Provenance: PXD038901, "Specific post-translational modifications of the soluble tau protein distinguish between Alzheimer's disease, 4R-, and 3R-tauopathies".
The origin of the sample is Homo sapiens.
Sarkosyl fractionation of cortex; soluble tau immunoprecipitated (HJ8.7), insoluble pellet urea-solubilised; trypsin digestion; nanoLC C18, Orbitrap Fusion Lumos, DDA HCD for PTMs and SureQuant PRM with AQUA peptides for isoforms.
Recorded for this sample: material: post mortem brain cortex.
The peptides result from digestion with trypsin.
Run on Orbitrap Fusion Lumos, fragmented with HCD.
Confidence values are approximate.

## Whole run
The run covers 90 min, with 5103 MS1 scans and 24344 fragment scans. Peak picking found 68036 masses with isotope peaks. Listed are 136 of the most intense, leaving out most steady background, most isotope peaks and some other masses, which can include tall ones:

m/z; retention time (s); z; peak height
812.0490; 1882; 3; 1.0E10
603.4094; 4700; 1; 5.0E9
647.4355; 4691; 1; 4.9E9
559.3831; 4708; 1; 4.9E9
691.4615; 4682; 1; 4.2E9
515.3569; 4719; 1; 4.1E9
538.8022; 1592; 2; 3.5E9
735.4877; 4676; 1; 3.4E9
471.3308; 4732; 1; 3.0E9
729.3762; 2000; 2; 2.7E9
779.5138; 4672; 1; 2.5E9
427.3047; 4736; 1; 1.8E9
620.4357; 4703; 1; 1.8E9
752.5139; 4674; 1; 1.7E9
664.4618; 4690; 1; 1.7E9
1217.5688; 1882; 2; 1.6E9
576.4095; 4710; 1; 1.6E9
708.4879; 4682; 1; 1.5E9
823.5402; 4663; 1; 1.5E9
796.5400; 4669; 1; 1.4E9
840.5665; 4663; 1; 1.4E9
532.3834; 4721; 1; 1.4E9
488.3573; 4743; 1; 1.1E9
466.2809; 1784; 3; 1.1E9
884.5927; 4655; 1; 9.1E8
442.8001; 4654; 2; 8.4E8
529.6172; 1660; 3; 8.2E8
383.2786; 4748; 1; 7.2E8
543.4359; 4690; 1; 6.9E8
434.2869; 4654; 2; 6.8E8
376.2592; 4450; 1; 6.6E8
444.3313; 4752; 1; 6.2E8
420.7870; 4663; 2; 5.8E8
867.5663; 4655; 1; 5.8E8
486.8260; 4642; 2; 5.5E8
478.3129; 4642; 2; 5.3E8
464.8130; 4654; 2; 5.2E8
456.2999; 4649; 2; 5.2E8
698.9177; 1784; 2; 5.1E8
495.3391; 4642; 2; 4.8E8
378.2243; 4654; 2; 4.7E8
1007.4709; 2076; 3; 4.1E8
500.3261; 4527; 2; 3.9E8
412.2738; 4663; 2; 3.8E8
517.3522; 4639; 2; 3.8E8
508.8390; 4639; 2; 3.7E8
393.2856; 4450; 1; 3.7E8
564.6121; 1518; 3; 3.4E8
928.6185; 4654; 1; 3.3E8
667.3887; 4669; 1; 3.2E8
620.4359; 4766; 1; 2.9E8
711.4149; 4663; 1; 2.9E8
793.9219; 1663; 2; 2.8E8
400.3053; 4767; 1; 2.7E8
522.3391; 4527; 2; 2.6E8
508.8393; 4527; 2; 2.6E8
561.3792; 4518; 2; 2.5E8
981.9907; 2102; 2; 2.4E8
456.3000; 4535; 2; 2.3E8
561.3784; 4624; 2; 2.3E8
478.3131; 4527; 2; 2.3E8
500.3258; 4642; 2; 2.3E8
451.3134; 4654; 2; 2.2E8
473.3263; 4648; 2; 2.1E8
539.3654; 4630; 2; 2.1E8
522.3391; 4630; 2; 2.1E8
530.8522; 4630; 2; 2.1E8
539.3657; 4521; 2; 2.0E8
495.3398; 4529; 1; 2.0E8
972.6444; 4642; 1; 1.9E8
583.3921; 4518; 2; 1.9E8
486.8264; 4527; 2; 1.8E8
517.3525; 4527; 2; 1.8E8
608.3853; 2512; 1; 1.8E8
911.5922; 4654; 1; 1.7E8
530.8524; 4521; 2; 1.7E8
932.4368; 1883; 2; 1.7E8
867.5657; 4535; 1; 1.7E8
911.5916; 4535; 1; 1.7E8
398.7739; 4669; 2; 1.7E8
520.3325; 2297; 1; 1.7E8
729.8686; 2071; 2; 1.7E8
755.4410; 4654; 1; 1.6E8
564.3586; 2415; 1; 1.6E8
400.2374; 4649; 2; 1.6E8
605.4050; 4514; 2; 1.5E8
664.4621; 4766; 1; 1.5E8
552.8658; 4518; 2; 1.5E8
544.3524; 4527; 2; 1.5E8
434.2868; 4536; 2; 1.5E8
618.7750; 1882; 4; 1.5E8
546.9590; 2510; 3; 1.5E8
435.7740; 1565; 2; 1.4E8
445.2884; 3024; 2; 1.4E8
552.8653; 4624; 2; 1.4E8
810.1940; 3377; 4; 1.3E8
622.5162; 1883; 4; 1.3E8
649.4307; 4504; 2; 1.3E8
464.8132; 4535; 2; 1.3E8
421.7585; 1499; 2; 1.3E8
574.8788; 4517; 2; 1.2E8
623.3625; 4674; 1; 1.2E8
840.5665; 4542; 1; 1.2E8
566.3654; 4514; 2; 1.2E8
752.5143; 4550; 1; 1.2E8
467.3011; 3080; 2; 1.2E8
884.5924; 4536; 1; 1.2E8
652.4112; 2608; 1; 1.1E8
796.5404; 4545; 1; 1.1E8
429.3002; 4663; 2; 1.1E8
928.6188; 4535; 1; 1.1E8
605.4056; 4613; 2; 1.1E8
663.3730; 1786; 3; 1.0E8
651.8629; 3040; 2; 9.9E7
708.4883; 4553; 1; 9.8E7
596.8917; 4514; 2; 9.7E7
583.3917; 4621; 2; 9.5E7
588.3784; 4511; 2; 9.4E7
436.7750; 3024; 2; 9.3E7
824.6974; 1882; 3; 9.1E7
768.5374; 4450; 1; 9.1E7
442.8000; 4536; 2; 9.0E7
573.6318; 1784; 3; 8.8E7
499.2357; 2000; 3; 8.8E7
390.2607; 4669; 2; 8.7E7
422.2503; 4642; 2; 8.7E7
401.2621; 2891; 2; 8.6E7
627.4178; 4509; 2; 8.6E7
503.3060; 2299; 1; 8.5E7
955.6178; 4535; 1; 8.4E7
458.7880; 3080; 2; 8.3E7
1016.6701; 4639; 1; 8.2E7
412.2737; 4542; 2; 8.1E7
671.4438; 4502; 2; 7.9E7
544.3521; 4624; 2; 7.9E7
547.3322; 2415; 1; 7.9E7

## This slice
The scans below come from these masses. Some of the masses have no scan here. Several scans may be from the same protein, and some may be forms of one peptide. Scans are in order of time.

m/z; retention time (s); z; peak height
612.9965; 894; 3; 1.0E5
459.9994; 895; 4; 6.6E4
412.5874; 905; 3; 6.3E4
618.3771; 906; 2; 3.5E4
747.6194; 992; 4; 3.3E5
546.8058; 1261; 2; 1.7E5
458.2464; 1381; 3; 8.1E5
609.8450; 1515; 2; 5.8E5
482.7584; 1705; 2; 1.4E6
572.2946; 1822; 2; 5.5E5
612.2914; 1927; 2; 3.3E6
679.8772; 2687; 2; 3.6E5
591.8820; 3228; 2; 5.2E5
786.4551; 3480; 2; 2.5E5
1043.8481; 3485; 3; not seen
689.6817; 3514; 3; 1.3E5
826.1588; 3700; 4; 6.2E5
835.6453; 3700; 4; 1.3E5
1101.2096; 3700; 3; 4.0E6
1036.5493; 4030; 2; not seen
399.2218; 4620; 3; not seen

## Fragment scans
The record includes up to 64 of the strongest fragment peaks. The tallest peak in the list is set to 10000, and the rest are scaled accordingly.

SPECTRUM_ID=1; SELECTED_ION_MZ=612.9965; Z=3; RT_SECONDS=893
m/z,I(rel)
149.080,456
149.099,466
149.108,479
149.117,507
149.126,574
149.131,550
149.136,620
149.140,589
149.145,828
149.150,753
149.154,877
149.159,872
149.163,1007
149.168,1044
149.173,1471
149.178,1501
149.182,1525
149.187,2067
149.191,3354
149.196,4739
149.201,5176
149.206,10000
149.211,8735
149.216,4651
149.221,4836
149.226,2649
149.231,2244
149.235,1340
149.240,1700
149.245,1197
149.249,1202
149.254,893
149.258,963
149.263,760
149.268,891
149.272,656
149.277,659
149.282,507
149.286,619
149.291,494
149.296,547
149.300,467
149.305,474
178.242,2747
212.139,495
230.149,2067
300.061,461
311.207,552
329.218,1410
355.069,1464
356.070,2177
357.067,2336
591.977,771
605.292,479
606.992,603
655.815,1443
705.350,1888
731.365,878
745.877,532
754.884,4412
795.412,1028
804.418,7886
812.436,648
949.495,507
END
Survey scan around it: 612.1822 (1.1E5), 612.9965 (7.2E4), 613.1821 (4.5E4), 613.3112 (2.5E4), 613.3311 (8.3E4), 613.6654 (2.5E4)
Top candidate: TKVVVTMEHSAKGNAHK, very likely
Fragment annotation:
812.436	y8
949.495	y9
605.292	y11²⁺
655.815	y12²⁺
705.350	y13²⁺
754.884	y14²⁺
804.418	y15²⁺
230.149	b2
329.218	b3
795.412	y8-NH3
745.877	y14-H2O²⁺
212.139	b2-H2O
311.207	b3-H2O
606.992	precursor-H2O³⁺

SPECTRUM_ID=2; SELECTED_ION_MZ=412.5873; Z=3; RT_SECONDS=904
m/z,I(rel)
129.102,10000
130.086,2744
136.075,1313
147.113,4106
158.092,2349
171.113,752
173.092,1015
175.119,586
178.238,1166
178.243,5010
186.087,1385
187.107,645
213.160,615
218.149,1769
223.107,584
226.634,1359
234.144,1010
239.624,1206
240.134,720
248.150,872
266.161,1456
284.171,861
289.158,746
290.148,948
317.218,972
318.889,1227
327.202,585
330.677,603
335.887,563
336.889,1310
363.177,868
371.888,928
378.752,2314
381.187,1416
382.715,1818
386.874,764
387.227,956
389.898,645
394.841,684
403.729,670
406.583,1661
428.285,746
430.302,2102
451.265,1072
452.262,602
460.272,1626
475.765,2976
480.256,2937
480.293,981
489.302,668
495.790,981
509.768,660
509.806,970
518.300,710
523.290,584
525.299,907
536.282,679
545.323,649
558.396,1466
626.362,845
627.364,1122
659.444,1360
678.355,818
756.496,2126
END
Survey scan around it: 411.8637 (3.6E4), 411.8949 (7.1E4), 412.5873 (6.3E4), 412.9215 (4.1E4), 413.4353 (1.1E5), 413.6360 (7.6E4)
Top candidate: HKDVPTKLVAK, near certain
Fragment annotation:
147.113	y1
218.149	y2
317.218	y3
430.302	y4
558.396	y5
659.444	y6
756.496	y7
378.752	y7²⁺
428.285	y8²⁺
266.161	b2
381.187	b3
480.256	b4
289.158	b5²⁺
678.355	b6
403.729	b7²⁺
460.272	b8²⁺
509.806	b9²⁺
545.323	b10²⁺
129.102	y1-H2O
130.086	y1-NH3
248.150	b2-H2O
363.177	b3-H2O
330.677	b6-H2O²⁺
451.265	b8-H2O²⁺
452.262	a4
406.583	precursor-H2O³⁺
171.113	int(VA)
213.160	int(LV)
327.202	int(PTK)

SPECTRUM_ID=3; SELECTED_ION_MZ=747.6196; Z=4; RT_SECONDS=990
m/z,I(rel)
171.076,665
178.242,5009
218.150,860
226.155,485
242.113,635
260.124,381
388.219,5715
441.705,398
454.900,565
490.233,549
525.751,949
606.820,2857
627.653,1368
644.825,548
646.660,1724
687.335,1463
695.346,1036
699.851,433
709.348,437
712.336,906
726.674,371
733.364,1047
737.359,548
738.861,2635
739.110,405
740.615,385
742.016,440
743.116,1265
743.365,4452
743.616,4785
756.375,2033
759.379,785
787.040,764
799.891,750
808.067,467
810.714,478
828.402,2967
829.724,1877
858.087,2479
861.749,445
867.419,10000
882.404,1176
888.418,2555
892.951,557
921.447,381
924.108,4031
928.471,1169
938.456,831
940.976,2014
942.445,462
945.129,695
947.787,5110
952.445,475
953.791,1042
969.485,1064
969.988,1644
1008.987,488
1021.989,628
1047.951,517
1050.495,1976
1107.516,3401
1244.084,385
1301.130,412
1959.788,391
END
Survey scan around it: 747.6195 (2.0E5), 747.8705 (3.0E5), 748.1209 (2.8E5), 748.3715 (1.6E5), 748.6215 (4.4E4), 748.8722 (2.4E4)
Top candidate: GPAGERGSP[Oxidation]GPAGPKGSP[Oxidation]GEAGRP[Oxidation]GEAGLP[Oxidation]GAK, likely; alternatively GP[Oxidation]AGERGSPGPAGPKGSP[Oxidation]GEAGRP[Oxidation]GEAGLP[Oxidation]GAK, long shot
Localization is not certain.
Fragment annotation (best match):
218.150	y2
388.219	y4
928.471	y10
606.820	y13²⁺
699.851	y15²⁺
756.375	y16²⁺
799.891	y17²⁺
828.402	y18²⁺
940.976	y20²⁺
627.653	y20³⁺
969.485	y21²⁺
646.660	y21³⁺
759.379	y25³⁺
921.447	y30³⁺
945.129	y31³⁺
733.364	y32⁴⁺
712.336	b8
882.404	b10
441.705	b10²⁺
490.233	b11²⁺
1050.495	b12
525.751	b12²⁺
1107.516	b13
695.346	b16²⁺
738.861	b17²⁺
888.418	b20²⁺
952.445	b22²⁺
687.335	b23³⁺
787.040	b26³⁺
810.714	b27³⁺
1244.084	b28²⁺
829.724	b28³⁺
867.419	b29³⁺
924.108	b31³⁺
947.787	b32³⁺
1021.989	b23-NH3²⁺
743.116	precursor-H2O⁴⁺
743.365	precursor-NH3⁴⁺
171.076	int(P[Oxidation]G)
226.155	int(PK)
242.113	int(P[Oxidation]GA)
743.616	precursor-NH3⁴⁺ iso1
969.988	y21²⁺ iso1

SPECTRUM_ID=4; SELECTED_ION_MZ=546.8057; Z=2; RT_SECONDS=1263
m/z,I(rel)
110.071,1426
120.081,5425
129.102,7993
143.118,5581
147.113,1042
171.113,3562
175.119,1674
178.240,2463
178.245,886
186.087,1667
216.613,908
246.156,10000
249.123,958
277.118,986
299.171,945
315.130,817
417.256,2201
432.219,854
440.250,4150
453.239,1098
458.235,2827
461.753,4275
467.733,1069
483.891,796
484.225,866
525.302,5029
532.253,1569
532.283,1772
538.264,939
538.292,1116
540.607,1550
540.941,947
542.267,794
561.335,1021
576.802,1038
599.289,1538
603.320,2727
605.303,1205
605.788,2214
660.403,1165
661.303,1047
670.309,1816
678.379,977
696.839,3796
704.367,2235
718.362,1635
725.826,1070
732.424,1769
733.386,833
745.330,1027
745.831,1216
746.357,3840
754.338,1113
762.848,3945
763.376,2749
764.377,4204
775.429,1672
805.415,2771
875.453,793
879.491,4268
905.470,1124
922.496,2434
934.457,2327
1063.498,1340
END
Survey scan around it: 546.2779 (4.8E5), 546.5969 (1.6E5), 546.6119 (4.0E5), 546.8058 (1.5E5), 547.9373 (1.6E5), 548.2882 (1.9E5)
Top candidate: AVFDVDK[Carbamyl]KK, toss-up; alternatively AVFDVDKK[Carbamyl]K, toss-up
Localization is not certain.
Fragment annotation (best match):
147.113	y1
561.335	y4
660.403	y5
775.429	y6
922.496	y7
461.753	y7²⁺
171.113	b2
129.102	y1-H2O
905.470	y7-NH3
453.239	y7-NH3²⁺
143.118	a2
538.292	precursor-NH3²⁺
120.081	imm(F)

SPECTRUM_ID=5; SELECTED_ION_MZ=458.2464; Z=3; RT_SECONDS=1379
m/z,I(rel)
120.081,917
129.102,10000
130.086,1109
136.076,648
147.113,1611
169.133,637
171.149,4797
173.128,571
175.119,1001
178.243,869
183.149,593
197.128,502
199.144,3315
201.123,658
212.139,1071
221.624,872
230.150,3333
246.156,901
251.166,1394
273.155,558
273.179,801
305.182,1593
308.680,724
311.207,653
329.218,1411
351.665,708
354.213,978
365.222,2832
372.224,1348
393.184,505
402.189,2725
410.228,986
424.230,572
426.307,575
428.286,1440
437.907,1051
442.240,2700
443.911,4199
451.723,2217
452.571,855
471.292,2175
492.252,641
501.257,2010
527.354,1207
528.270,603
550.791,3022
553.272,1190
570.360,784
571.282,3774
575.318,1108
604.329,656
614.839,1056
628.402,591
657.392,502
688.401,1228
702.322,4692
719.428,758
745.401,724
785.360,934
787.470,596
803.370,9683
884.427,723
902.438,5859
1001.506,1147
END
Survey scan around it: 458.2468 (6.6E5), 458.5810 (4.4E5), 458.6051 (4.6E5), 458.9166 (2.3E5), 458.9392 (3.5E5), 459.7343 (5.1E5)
Top candidate: [Carbamyl]-TKVVVTMEHSAK, likely; alternatively TK[Carbamyl]VVVTMEHSAK, long shot
Localization is not certain.
Fragment annotation (best match):
147.113	y1
305.182	y3
442.240	y4
221.624	y4²⁺
571.282	y5
702.322	y6
351.665	y6²⁺
803.370	y7
402.189	y7²⁺
902.438	y8
451.723	y8²⁺
1001.506	y9
501.257	y9²⁺
550.791	y10²⁺
614.839	y11²⁺
410.228	y11³⁺
273.155	b2
372.224	b3
471.292	b4
570.360	b5
129.102	y1-H2O
130.086	y1-NH3
201.123	y2-NH3
424.230	y4-H2O
553.272	y5-H2O
785.360	y7-H2O
393.184	y7-H2O²⁺
884.427	y8-H2O
492.252	y9-H2O²⁺
354.213	b3-H2O
452.571	precursor-NH3³⁺
171.149	int(VV-CO)
199.144	int(VV)
426.307	int(KVVV)

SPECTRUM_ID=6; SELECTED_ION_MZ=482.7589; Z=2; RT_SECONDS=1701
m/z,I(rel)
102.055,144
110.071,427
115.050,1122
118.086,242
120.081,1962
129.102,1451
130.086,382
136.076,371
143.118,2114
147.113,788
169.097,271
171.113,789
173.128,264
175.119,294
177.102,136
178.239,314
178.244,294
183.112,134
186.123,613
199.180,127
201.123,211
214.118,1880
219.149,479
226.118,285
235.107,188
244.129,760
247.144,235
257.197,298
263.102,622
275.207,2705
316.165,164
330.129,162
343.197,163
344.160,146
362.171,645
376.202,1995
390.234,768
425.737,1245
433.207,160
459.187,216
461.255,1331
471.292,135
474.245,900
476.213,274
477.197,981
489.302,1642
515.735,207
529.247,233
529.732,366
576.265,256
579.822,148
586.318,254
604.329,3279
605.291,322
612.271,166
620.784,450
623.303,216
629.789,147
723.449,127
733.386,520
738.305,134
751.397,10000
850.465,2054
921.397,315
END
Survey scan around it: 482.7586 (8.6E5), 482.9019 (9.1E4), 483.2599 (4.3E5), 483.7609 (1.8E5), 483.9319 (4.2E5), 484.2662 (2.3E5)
Top candidate: [Carbamyl]-AVFDVDKK, likely
Fragment annotation:
147.113	y1
275.207	y2
390.234	y3
489.302	y4
604.329	y5
751.397	y6
376.202	y6²⁺
850.465	y7
425.737	y7²⁺
115.050	b1
214.118	b2
476.213	b4
129.102	y1-H2O
130.086	y1-NH3
257.197	y2-H2O
471.292	y4-H2O
586.318	y5-H2O
733.386	y6-H2O
186.123	a2
474.245	precursor-NH3²⁺
219.149	int(VF-CO)
235.107	int(FD-CO)
244.129	int(DK)
247.144	int(VF)
263.102	int(FD)
330.129	int(DVD)
343.197	int(VDK)
362.171	int(VFD)
477.197	int(FDVD)
120.081	imm(F)

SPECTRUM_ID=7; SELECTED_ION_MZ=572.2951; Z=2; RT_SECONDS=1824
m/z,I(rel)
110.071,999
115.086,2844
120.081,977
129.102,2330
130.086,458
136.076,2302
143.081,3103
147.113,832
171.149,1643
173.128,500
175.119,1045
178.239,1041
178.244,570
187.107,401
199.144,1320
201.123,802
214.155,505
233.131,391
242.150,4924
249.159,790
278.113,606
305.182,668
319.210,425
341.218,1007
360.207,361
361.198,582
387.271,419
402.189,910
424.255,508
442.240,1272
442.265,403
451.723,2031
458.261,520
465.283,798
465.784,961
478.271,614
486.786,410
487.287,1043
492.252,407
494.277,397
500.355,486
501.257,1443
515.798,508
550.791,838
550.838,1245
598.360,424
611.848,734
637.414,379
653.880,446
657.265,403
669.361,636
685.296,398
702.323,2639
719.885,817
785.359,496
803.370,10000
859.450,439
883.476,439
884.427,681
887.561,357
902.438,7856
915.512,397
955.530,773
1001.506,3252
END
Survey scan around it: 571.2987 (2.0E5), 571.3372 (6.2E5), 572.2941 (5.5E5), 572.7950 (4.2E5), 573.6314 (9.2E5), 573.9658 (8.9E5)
Top candidate: [Carbamyl]-VVVTMEHSAK, very likely
Fragment annotation:
147.113	y1
305.182	y3
442.240	y4
702.323	y6
803.370	y7
402.189	y7²⁺
902.438	y8
451.723	y8²⁺
1001.506	y9
501.257	y9²⁺
143.081	b1
242.150	b2
341.218	b3
442.265	b4
129.102	y1-H2O
130.086	y1-NH3
201.123	y2-NH3
685.296	y6-NH3
785.359	y7-H2O
884.427	y8-H2O
492.252	y9-H2O²⁺
424.255	b4-H2O
115.086	a1
214.155	a2
171.149	int(VV-CO)
199.144	int(VV)
110.071	imm(H)

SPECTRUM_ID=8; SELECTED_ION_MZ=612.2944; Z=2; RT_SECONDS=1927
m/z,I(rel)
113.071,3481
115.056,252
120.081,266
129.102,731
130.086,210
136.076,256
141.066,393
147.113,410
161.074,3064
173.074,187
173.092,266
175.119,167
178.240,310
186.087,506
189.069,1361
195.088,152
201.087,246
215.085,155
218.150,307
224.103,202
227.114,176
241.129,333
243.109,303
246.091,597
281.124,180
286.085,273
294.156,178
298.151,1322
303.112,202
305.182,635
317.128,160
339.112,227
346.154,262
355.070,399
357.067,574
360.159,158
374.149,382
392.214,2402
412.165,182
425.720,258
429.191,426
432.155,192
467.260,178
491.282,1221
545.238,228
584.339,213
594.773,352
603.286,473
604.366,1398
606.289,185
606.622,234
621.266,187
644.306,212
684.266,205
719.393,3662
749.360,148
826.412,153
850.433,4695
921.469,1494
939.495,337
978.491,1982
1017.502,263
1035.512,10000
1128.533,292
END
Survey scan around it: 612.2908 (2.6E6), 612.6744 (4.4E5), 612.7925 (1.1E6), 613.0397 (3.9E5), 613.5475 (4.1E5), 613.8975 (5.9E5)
Top candidate: GMGGAMDLVSSAK, near certain
Fragment annotation:
147.113	y1
218.150	y2
305.182	y3
392.214	y4
491.282	y5
604.366	y6
719.393	y7
850.433	y8
425.720	y8²⁺
921.469	y9
978.491	y10
1035.512	y11
189.069	b2
246.091	b3
303.112	b4
374.149	b5
129.102	y1-H2O
130.086	y1-NH3
1017.502	y11-H2O
161.074	a2
346.154	a5
603.286	precursor-H2O²⁺
186.087	int(GGA)
317.128	int(MGGA)
360.159	int(MDL)

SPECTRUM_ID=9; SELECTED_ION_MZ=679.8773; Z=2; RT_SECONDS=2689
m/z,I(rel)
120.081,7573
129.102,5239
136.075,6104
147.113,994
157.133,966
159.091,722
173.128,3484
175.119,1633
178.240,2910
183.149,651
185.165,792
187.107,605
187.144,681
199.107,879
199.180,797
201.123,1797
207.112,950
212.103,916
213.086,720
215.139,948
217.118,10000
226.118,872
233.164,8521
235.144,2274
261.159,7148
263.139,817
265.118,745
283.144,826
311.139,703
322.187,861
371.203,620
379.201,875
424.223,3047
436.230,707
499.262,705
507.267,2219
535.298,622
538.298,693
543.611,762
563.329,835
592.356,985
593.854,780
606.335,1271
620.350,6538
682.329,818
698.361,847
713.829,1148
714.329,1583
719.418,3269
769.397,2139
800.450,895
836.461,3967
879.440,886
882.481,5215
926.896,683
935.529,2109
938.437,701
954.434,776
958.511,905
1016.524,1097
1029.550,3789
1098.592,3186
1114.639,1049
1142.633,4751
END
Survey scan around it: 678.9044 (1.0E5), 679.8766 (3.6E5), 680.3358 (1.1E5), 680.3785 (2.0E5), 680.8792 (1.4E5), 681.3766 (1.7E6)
Top candidate: FLYVGGALHALPT, near certain
Fragment annotation:
217.118	y2
538.298	y5
836.461	y9
935.529	y10
1098.592	y11
261.159	b2
424.223	b3
958.511	b9
1029.550	b10
1142.633	b11
620.350	b12²⁺
199.107	y2-H2O
233.164	a2
1114.639	a11
235.144	int(YV-CO)
263.139	int(YV)
322.187	int(ALH)
120.081	imm(F)
136.075	imm(Y)

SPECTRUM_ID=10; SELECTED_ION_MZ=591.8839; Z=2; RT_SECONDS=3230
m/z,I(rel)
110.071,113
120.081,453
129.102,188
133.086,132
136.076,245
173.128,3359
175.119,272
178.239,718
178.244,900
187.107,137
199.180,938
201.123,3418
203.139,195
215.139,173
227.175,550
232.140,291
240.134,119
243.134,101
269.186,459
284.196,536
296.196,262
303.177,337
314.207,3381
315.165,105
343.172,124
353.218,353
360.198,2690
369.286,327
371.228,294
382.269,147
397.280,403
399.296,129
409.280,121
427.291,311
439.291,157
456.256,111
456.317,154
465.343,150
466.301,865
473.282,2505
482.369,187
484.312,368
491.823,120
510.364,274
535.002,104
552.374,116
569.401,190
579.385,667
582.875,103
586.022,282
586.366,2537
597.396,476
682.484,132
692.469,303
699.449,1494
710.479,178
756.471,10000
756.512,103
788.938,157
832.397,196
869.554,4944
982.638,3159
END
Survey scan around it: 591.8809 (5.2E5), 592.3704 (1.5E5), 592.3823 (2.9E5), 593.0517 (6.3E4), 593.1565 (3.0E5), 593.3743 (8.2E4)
Top candidate: SILLGLLLGAGR, near certain
Fragment annotation:
175.119	y1
232.140	y2
303.177	y3
360.198	y4
473.282	y5
586.366	y6
699.449	y7
756.471	y8
869.554	y9
982.638	y10
491.823	y10²⁺
201.123	b2
314.207	b3
427.291	b4
484.312	b5
597.396	b6
710.479	b7
343.172	y4-NH3
456.256	y5-NH3
296.196	b3-H2O
409.280	b4-H2O
466.301	b5-H2O
579.385	b6-H2O
692.469	b7-H2O
173.128	a2
399.296	a4
456.317	a5
569.401	a6
682.484	a7
582.875	precursor-H2O²⁺
199.180	int(IL-CO)
227.175	int(IL)
284.196	int(LLG)
397.280	int(ILLG)

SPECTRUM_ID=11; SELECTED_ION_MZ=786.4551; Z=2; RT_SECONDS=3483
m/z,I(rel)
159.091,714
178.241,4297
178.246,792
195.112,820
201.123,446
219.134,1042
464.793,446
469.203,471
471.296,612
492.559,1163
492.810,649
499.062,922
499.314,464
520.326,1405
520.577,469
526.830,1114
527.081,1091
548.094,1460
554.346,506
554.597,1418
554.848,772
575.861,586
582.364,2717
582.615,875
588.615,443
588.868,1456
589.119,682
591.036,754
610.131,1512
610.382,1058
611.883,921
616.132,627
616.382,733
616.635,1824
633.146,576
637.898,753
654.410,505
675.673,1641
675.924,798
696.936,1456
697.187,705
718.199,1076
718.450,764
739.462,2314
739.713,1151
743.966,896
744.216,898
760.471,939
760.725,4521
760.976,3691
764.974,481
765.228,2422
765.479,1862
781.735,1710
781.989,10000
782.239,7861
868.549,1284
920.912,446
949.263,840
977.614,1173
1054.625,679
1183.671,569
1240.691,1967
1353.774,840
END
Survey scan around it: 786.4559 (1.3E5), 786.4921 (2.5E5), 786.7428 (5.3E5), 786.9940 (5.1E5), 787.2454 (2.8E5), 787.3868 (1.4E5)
Top candidate: KGLTLIELWEGLTV, likely
Fragment annotation:
219.134	y2
868.549	b8
1054.625	b9
1183.671	b10
1240.691	b11
1353.774	b12
201.123	y2-H2O
159.091	imm(W)

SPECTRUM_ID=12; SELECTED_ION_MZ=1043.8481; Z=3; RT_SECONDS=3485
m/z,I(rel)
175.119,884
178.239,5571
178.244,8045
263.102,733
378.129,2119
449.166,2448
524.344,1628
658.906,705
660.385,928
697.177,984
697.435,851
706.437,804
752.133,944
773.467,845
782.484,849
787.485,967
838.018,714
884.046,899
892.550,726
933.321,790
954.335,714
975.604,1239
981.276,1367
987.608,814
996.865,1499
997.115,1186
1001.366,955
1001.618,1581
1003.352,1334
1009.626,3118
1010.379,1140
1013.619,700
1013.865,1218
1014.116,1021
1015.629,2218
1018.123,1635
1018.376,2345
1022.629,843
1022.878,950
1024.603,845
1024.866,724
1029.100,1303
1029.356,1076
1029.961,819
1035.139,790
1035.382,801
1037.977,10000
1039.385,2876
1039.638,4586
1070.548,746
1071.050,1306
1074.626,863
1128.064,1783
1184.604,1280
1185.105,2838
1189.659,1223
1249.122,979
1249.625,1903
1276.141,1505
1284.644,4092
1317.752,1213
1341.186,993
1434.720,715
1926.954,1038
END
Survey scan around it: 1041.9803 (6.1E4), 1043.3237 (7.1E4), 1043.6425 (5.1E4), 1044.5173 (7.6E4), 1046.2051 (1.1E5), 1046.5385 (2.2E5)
Top candidate: FDDAIAELDTLNEDSYKDSTLIMQLLR, near certain
Fragment annotation:
175.119	y1
660.385	y5
773.467	y6
987.608	y8
1074.626	y9
1189.659	y10
1317.752	y11
1070.548	y18²⁺
1128.064	y19²⁺
1184.604	y20²⁺
1249.122	y21²⁺
1284.644	y22²⁺
1341.186	y23²⁺
263.102	b2
378.129	b3
449.166	b4
1276.141	y22-NH3²⁺
1071.050	y18²⁺ iso1
1185.105	y20²⁺ iso1
1249.625	y21²⁺ iso1

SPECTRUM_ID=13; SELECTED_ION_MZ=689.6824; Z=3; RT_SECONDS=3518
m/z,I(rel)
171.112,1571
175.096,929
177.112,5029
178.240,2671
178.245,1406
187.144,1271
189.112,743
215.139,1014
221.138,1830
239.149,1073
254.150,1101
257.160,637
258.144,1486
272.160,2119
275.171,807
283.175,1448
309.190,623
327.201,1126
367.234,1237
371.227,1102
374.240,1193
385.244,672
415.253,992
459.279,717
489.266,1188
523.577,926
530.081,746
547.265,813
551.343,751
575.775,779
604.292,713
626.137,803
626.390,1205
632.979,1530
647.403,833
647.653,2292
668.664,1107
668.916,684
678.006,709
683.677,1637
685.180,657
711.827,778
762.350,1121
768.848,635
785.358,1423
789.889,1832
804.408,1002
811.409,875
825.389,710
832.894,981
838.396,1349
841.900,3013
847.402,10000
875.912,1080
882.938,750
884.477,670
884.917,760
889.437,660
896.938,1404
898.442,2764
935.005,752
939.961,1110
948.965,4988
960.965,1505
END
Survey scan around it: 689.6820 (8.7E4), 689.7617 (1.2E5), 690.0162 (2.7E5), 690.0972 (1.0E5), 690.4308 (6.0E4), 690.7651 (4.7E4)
Top candidate: GLTLIELWEGLTVDDVQK with a calcium ion in place of two protons (+37.947 Da) (unlocalised), very likely
Fragment annotation:
275.171	y2
374.240	y3
489.266	y4
604.292	y5
804.408	y7
785.358	y13²⁺
841.900	y14²⁺
898.442	y15²⁺
948.965	y16²⁺
632.979	y16³⁺
171.112	b2
272.160	b3
385.244	b4
257.160	y2-H2O
258.144	y2-NH3
832.894	y14-H2O²⁺
889.437	y15-H2O²⁺
939.961	y16-H2O²⁺
254.150	b3-H2O
367.234	b4-H2O
683.677	precursor-H2O³⁺
371.227	int(GLTV)

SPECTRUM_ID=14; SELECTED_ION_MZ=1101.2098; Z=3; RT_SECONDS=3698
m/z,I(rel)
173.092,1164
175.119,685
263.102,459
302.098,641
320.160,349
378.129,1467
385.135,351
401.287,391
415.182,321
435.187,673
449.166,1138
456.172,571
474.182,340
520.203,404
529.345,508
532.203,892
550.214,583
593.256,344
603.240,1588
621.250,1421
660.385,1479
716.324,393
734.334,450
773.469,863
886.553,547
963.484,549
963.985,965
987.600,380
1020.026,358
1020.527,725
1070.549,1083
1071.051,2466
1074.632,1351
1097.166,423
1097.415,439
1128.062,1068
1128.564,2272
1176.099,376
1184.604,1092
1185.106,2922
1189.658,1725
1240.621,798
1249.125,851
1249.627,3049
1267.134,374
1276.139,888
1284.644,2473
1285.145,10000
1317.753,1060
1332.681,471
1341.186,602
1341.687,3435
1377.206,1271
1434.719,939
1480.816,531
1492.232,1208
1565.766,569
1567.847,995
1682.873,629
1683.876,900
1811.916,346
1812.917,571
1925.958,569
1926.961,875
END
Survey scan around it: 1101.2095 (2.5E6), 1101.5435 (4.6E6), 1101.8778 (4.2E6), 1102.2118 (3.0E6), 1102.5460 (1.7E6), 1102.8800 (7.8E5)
Relative to scan 12, this peptide measures about 172.09 Da heavier. Recurring here: scan 12's y10, y11, y18²⁺, y19²⁺, y20²⁺, y21²⁺, y22²⁺ and y23²⁺. Shifted by that mass: scan 12's b2 to 435.187 (b4 here), b3 to 550.214 (b5 here), b4 to 621.250 (b6 here).
Top candidate: TAFDDAIAELDTLNEDSYKDSTLIMQLLR, near certain
Fragment annotation:
175.119	y1
401.287	y3
529.345	y4
660.385	y5
773.469	y6
886.553	y7
987.600	y8
1074.632	y9
1189.658	y10
1317.753	y11
1480.816	y12
1567.847	y13
1682.873	y14
1811.916	y15
1925.958	y16
963.484	y16²⁺
1020.026	y17²⁺
1070.549	y18²⁺
1128.062	y19²⁺
1184.604	y20²⁺
1249.125	y21²⁺
1284.644	y22²⁺
1341.186	y23²⁺
173.092	b2
320.160	b3
435.187	b4
550.214	b5
621.250	b6
734.334	b7
1176.099	y20-NH3²⁺
1240.621	y21-NH3²⁺
1276.139	y22-NH3²⁺
1332.681	y23-NH3²⁺
532.203	b5-H2O
603.240	b6-H2O
716.324	b7-H2O
593.256	a6
263.102	int(FD)
302.098	int(DDA)
378.129	int(FDD)
415.182	int(DDAI)
449.166	int(AFDD)
963.985	y16²⁺ iso1
1020.527	y17²⁺ iso1
1071.051	y18²⁺ iso1
1128.564	y19²⁺ iso1
1185.106	y20²⁺ iso1
1683.876	y14 iso1
1812.917	y15 iso1
1926.961	y16 iso1

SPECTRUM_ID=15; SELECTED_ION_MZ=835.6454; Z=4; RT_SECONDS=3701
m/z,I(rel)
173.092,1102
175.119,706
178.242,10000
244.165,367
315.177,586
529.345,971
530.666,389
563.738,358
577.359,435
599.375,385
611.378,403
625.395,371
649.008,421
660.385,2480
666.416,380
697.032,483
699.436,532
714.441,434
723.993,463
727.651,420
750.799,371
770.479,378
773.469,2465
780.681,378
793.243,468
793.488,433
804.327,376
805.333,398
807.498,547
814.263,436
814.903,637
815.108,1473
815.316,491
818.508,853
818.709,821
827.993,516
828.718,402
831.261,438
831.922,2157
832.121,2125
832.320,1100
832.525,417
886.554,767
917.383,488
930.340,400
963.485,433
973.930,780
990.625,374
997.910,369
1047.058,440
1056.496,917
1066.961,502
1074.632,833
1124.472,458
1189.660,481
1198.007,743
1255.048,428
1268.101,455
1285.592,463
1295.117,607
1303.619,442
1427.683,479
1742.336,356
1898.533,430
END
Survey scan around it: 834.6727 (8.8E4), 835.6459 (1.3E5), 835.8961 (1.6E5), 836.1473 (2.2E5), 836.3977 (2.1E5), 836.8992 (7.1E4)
Top candidate: TAFDDAIAELDTLNEDSYKDSTLIMQLLR and a calcium ion in place of two protons (+37.947 Da), position not fixed by the fragments, toss-up
Fragment annotation:
175.119	y1
529.345	y4
660.385	y5
773.469	y6
886.554	y7
1074.632	y9
1189.660	y10
963.485	y16²⁺
1268.101	y21²⁺
1303.619	y22²⁺
1056.496	y27³⁺
173.092	b2
1295.117	y22-NH3²⁺
1124.472	b20-H2O²⁺

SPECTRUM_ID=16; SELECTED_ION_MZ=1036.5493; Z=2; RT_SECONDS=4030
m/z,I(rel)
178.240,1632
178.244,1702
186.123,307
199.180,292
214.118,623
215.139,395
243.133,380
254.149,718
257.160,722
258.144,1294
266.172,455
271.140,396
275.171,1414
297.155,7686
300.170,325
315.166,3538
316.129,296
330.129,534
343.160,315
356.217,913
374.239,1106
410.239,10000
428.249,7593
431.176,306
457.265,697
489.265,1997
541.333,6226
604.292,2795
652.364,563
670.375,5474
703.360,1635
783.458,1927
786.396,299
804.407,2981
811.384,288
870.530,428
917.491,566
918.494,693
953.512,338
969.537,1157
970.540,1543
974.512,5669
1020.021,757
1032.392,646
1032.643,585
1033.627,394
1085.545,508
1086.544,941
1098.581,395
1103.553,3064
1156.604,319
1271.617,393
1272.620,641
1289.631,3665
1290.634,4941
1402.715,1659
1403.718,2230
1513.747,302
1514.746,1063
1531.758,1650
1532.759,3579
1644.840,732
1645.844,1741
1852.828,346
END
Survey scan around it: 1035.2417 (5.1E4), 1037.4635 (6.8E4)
Relative to scan 13, this peptide measures about 5.06 Da heavier. Shared peaks include scan 13's y2, y3, y4, y5 and y7.
Top candidate: [Carbamyl]-GLTLIELWEGLTVDDVQK, very likely
Fragment annotation:
275.171	y2
374.239	y3
489.265	y4
604.292	y5
703.360	y6
804.407	y7
917.491	y8
974.512	y9
1103.553	y10
1289.631	y11
1402.715	y12
1531.758	y13
1644.840	y14
214.118	b2
315.166	b3
428.249	b4
541.333	b5
670.375	b6
783.458	b7
969.537	b8
1098.581	b9
257.160	y2-H2O
258.144	y2-NH3
786.396	y7-H2O
1085.545	y10-H2O
1271.617	y11-H2O
1513.747	y13-H2O
1514.746	y13-NH3
297.155	b3-H2O
410.239	b4-H2O
652.364	b6-H2O
186.123	a2
215.139	int(LT)
243.133	int(IE)
300.170	int(LW)
316.129	int(WE)
330.129	int(VDD)
343.160	int(DVQ)
356.217	int(LIE)
431.176	int(TVDD)
457.265	int(TLIE)
1290.634	y11 iso1
1403.718	y12 iso1

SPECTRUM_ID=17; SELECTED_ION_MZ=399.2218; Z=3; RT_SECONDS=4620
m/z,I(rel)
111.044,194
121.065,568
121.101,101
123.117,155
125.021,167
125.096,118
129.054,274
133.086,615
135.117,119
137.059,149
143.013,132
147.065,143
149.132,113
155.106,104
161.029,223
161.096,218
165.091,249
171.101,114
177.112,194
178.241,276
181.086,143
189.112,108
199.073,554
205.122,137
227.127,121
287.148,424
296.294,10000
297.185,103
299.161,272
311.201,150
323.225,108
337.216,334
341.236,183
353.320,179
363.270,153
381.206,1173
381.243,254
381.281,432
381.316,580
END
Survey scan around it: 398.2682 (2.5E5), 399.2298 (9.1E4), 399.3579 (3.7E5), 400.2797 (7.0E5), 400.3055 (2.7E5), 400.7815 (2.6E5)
Top candidate: unassigned

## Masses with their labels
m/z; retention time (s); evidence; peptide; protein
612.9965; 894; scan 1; TKVVVTMEHSAKGNAHK; OXCT1
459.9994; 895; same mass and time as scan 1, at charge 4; TKVVVTMEHSAKGNAHK; OXCT1
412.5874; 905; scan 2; HKDVPTKLVAK; PHYHIPL
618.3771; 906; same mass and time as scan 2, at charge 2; HKDVPTKLVAK; PHYHIPL
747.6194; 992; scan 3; GPAGERGSP[Oxidation]GPAGPKGSP[Oxidation]GEAGRP[Oxidation]GEAGLP[Oxidation]GAK (uncertain); COL1A1, if the peptide is right
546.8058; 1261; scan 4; AVFDVDK[Carbamyl]KK (site uncertain); OXCT1
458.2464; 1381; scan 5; [Carbamyl]-TKVVVTMEHSAK (site uncertain); OXCT1
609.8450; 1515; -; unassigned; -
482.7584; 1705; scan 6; [Carbamyl]-AVFDVDKK (uncertain); OXCT1, if the peptide is right
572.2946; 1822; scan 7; [Carbamyl]-VVVTMEHSAK; OXCT1
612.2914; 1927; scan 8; GMGGAMDLVSSAK; OXCT1
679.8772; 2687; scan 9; FLYVGGALHALPT; PPOX
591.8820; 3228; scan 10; SILLGLLLGAGR; PPOX
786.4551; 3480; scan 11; KGLTLIELWEGLTV (uncertain); OXCT1, if the peptide is right
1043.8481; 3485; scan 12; FDDAIAELDTLNEDSYKDSTLIMQLLR; YWHAG (or a close relative)
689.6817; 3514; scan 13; GLTLIELWEGLTVDDVQK plus a calcium ion in place of two protons (+37.947 Da), site not determined; OXCT1
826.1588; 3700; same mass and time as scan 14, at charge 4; TAFDDAIAELDTLNEDSYKDSTLIMQLLR; YWHAG
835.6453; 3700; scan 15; TAFDDAIAELDTLNEDSYKDSTLIMQLLR + a calcium ion in place of two protons (+37.947 Da) (site open) (only a guess); YWHAG, if the peptide is right
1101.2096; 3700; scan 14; TAFDDAIAELDTLNEDSYKDSTLIMQLLR; YWHAG
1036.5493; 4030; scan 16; [Carbamyl]-GLTLIELWEGLTVDDVQK; OXCT1
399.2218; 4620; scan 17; unassigned; -

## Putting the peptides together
- Scans 1, 4, 5, 7, 8, 13 and 16: 6 peptides of Succinyl-CoA:3-ketoacid coenzyme A transferase 1, mitochondrial (OXCT1, P55809). These scans cover residues 422-451 and 474-500 of its 520 residues. Scans 6 and 11 may belong here too.
- Scans 9 and 10: 2 peptides of Protoporphyrinogen oxidase (PPOX, P50336). These scans cover residues 98-110 and 196-207 of its 477 residues.
- Scans 12 and 14: 2 peptides of 14-3-3 protein gamma (YWHAG, P61981). These scans cover residues 199-227 of its 247 residues. 1 of the peptides could also come from a close relative. Scan 15 may belong here too.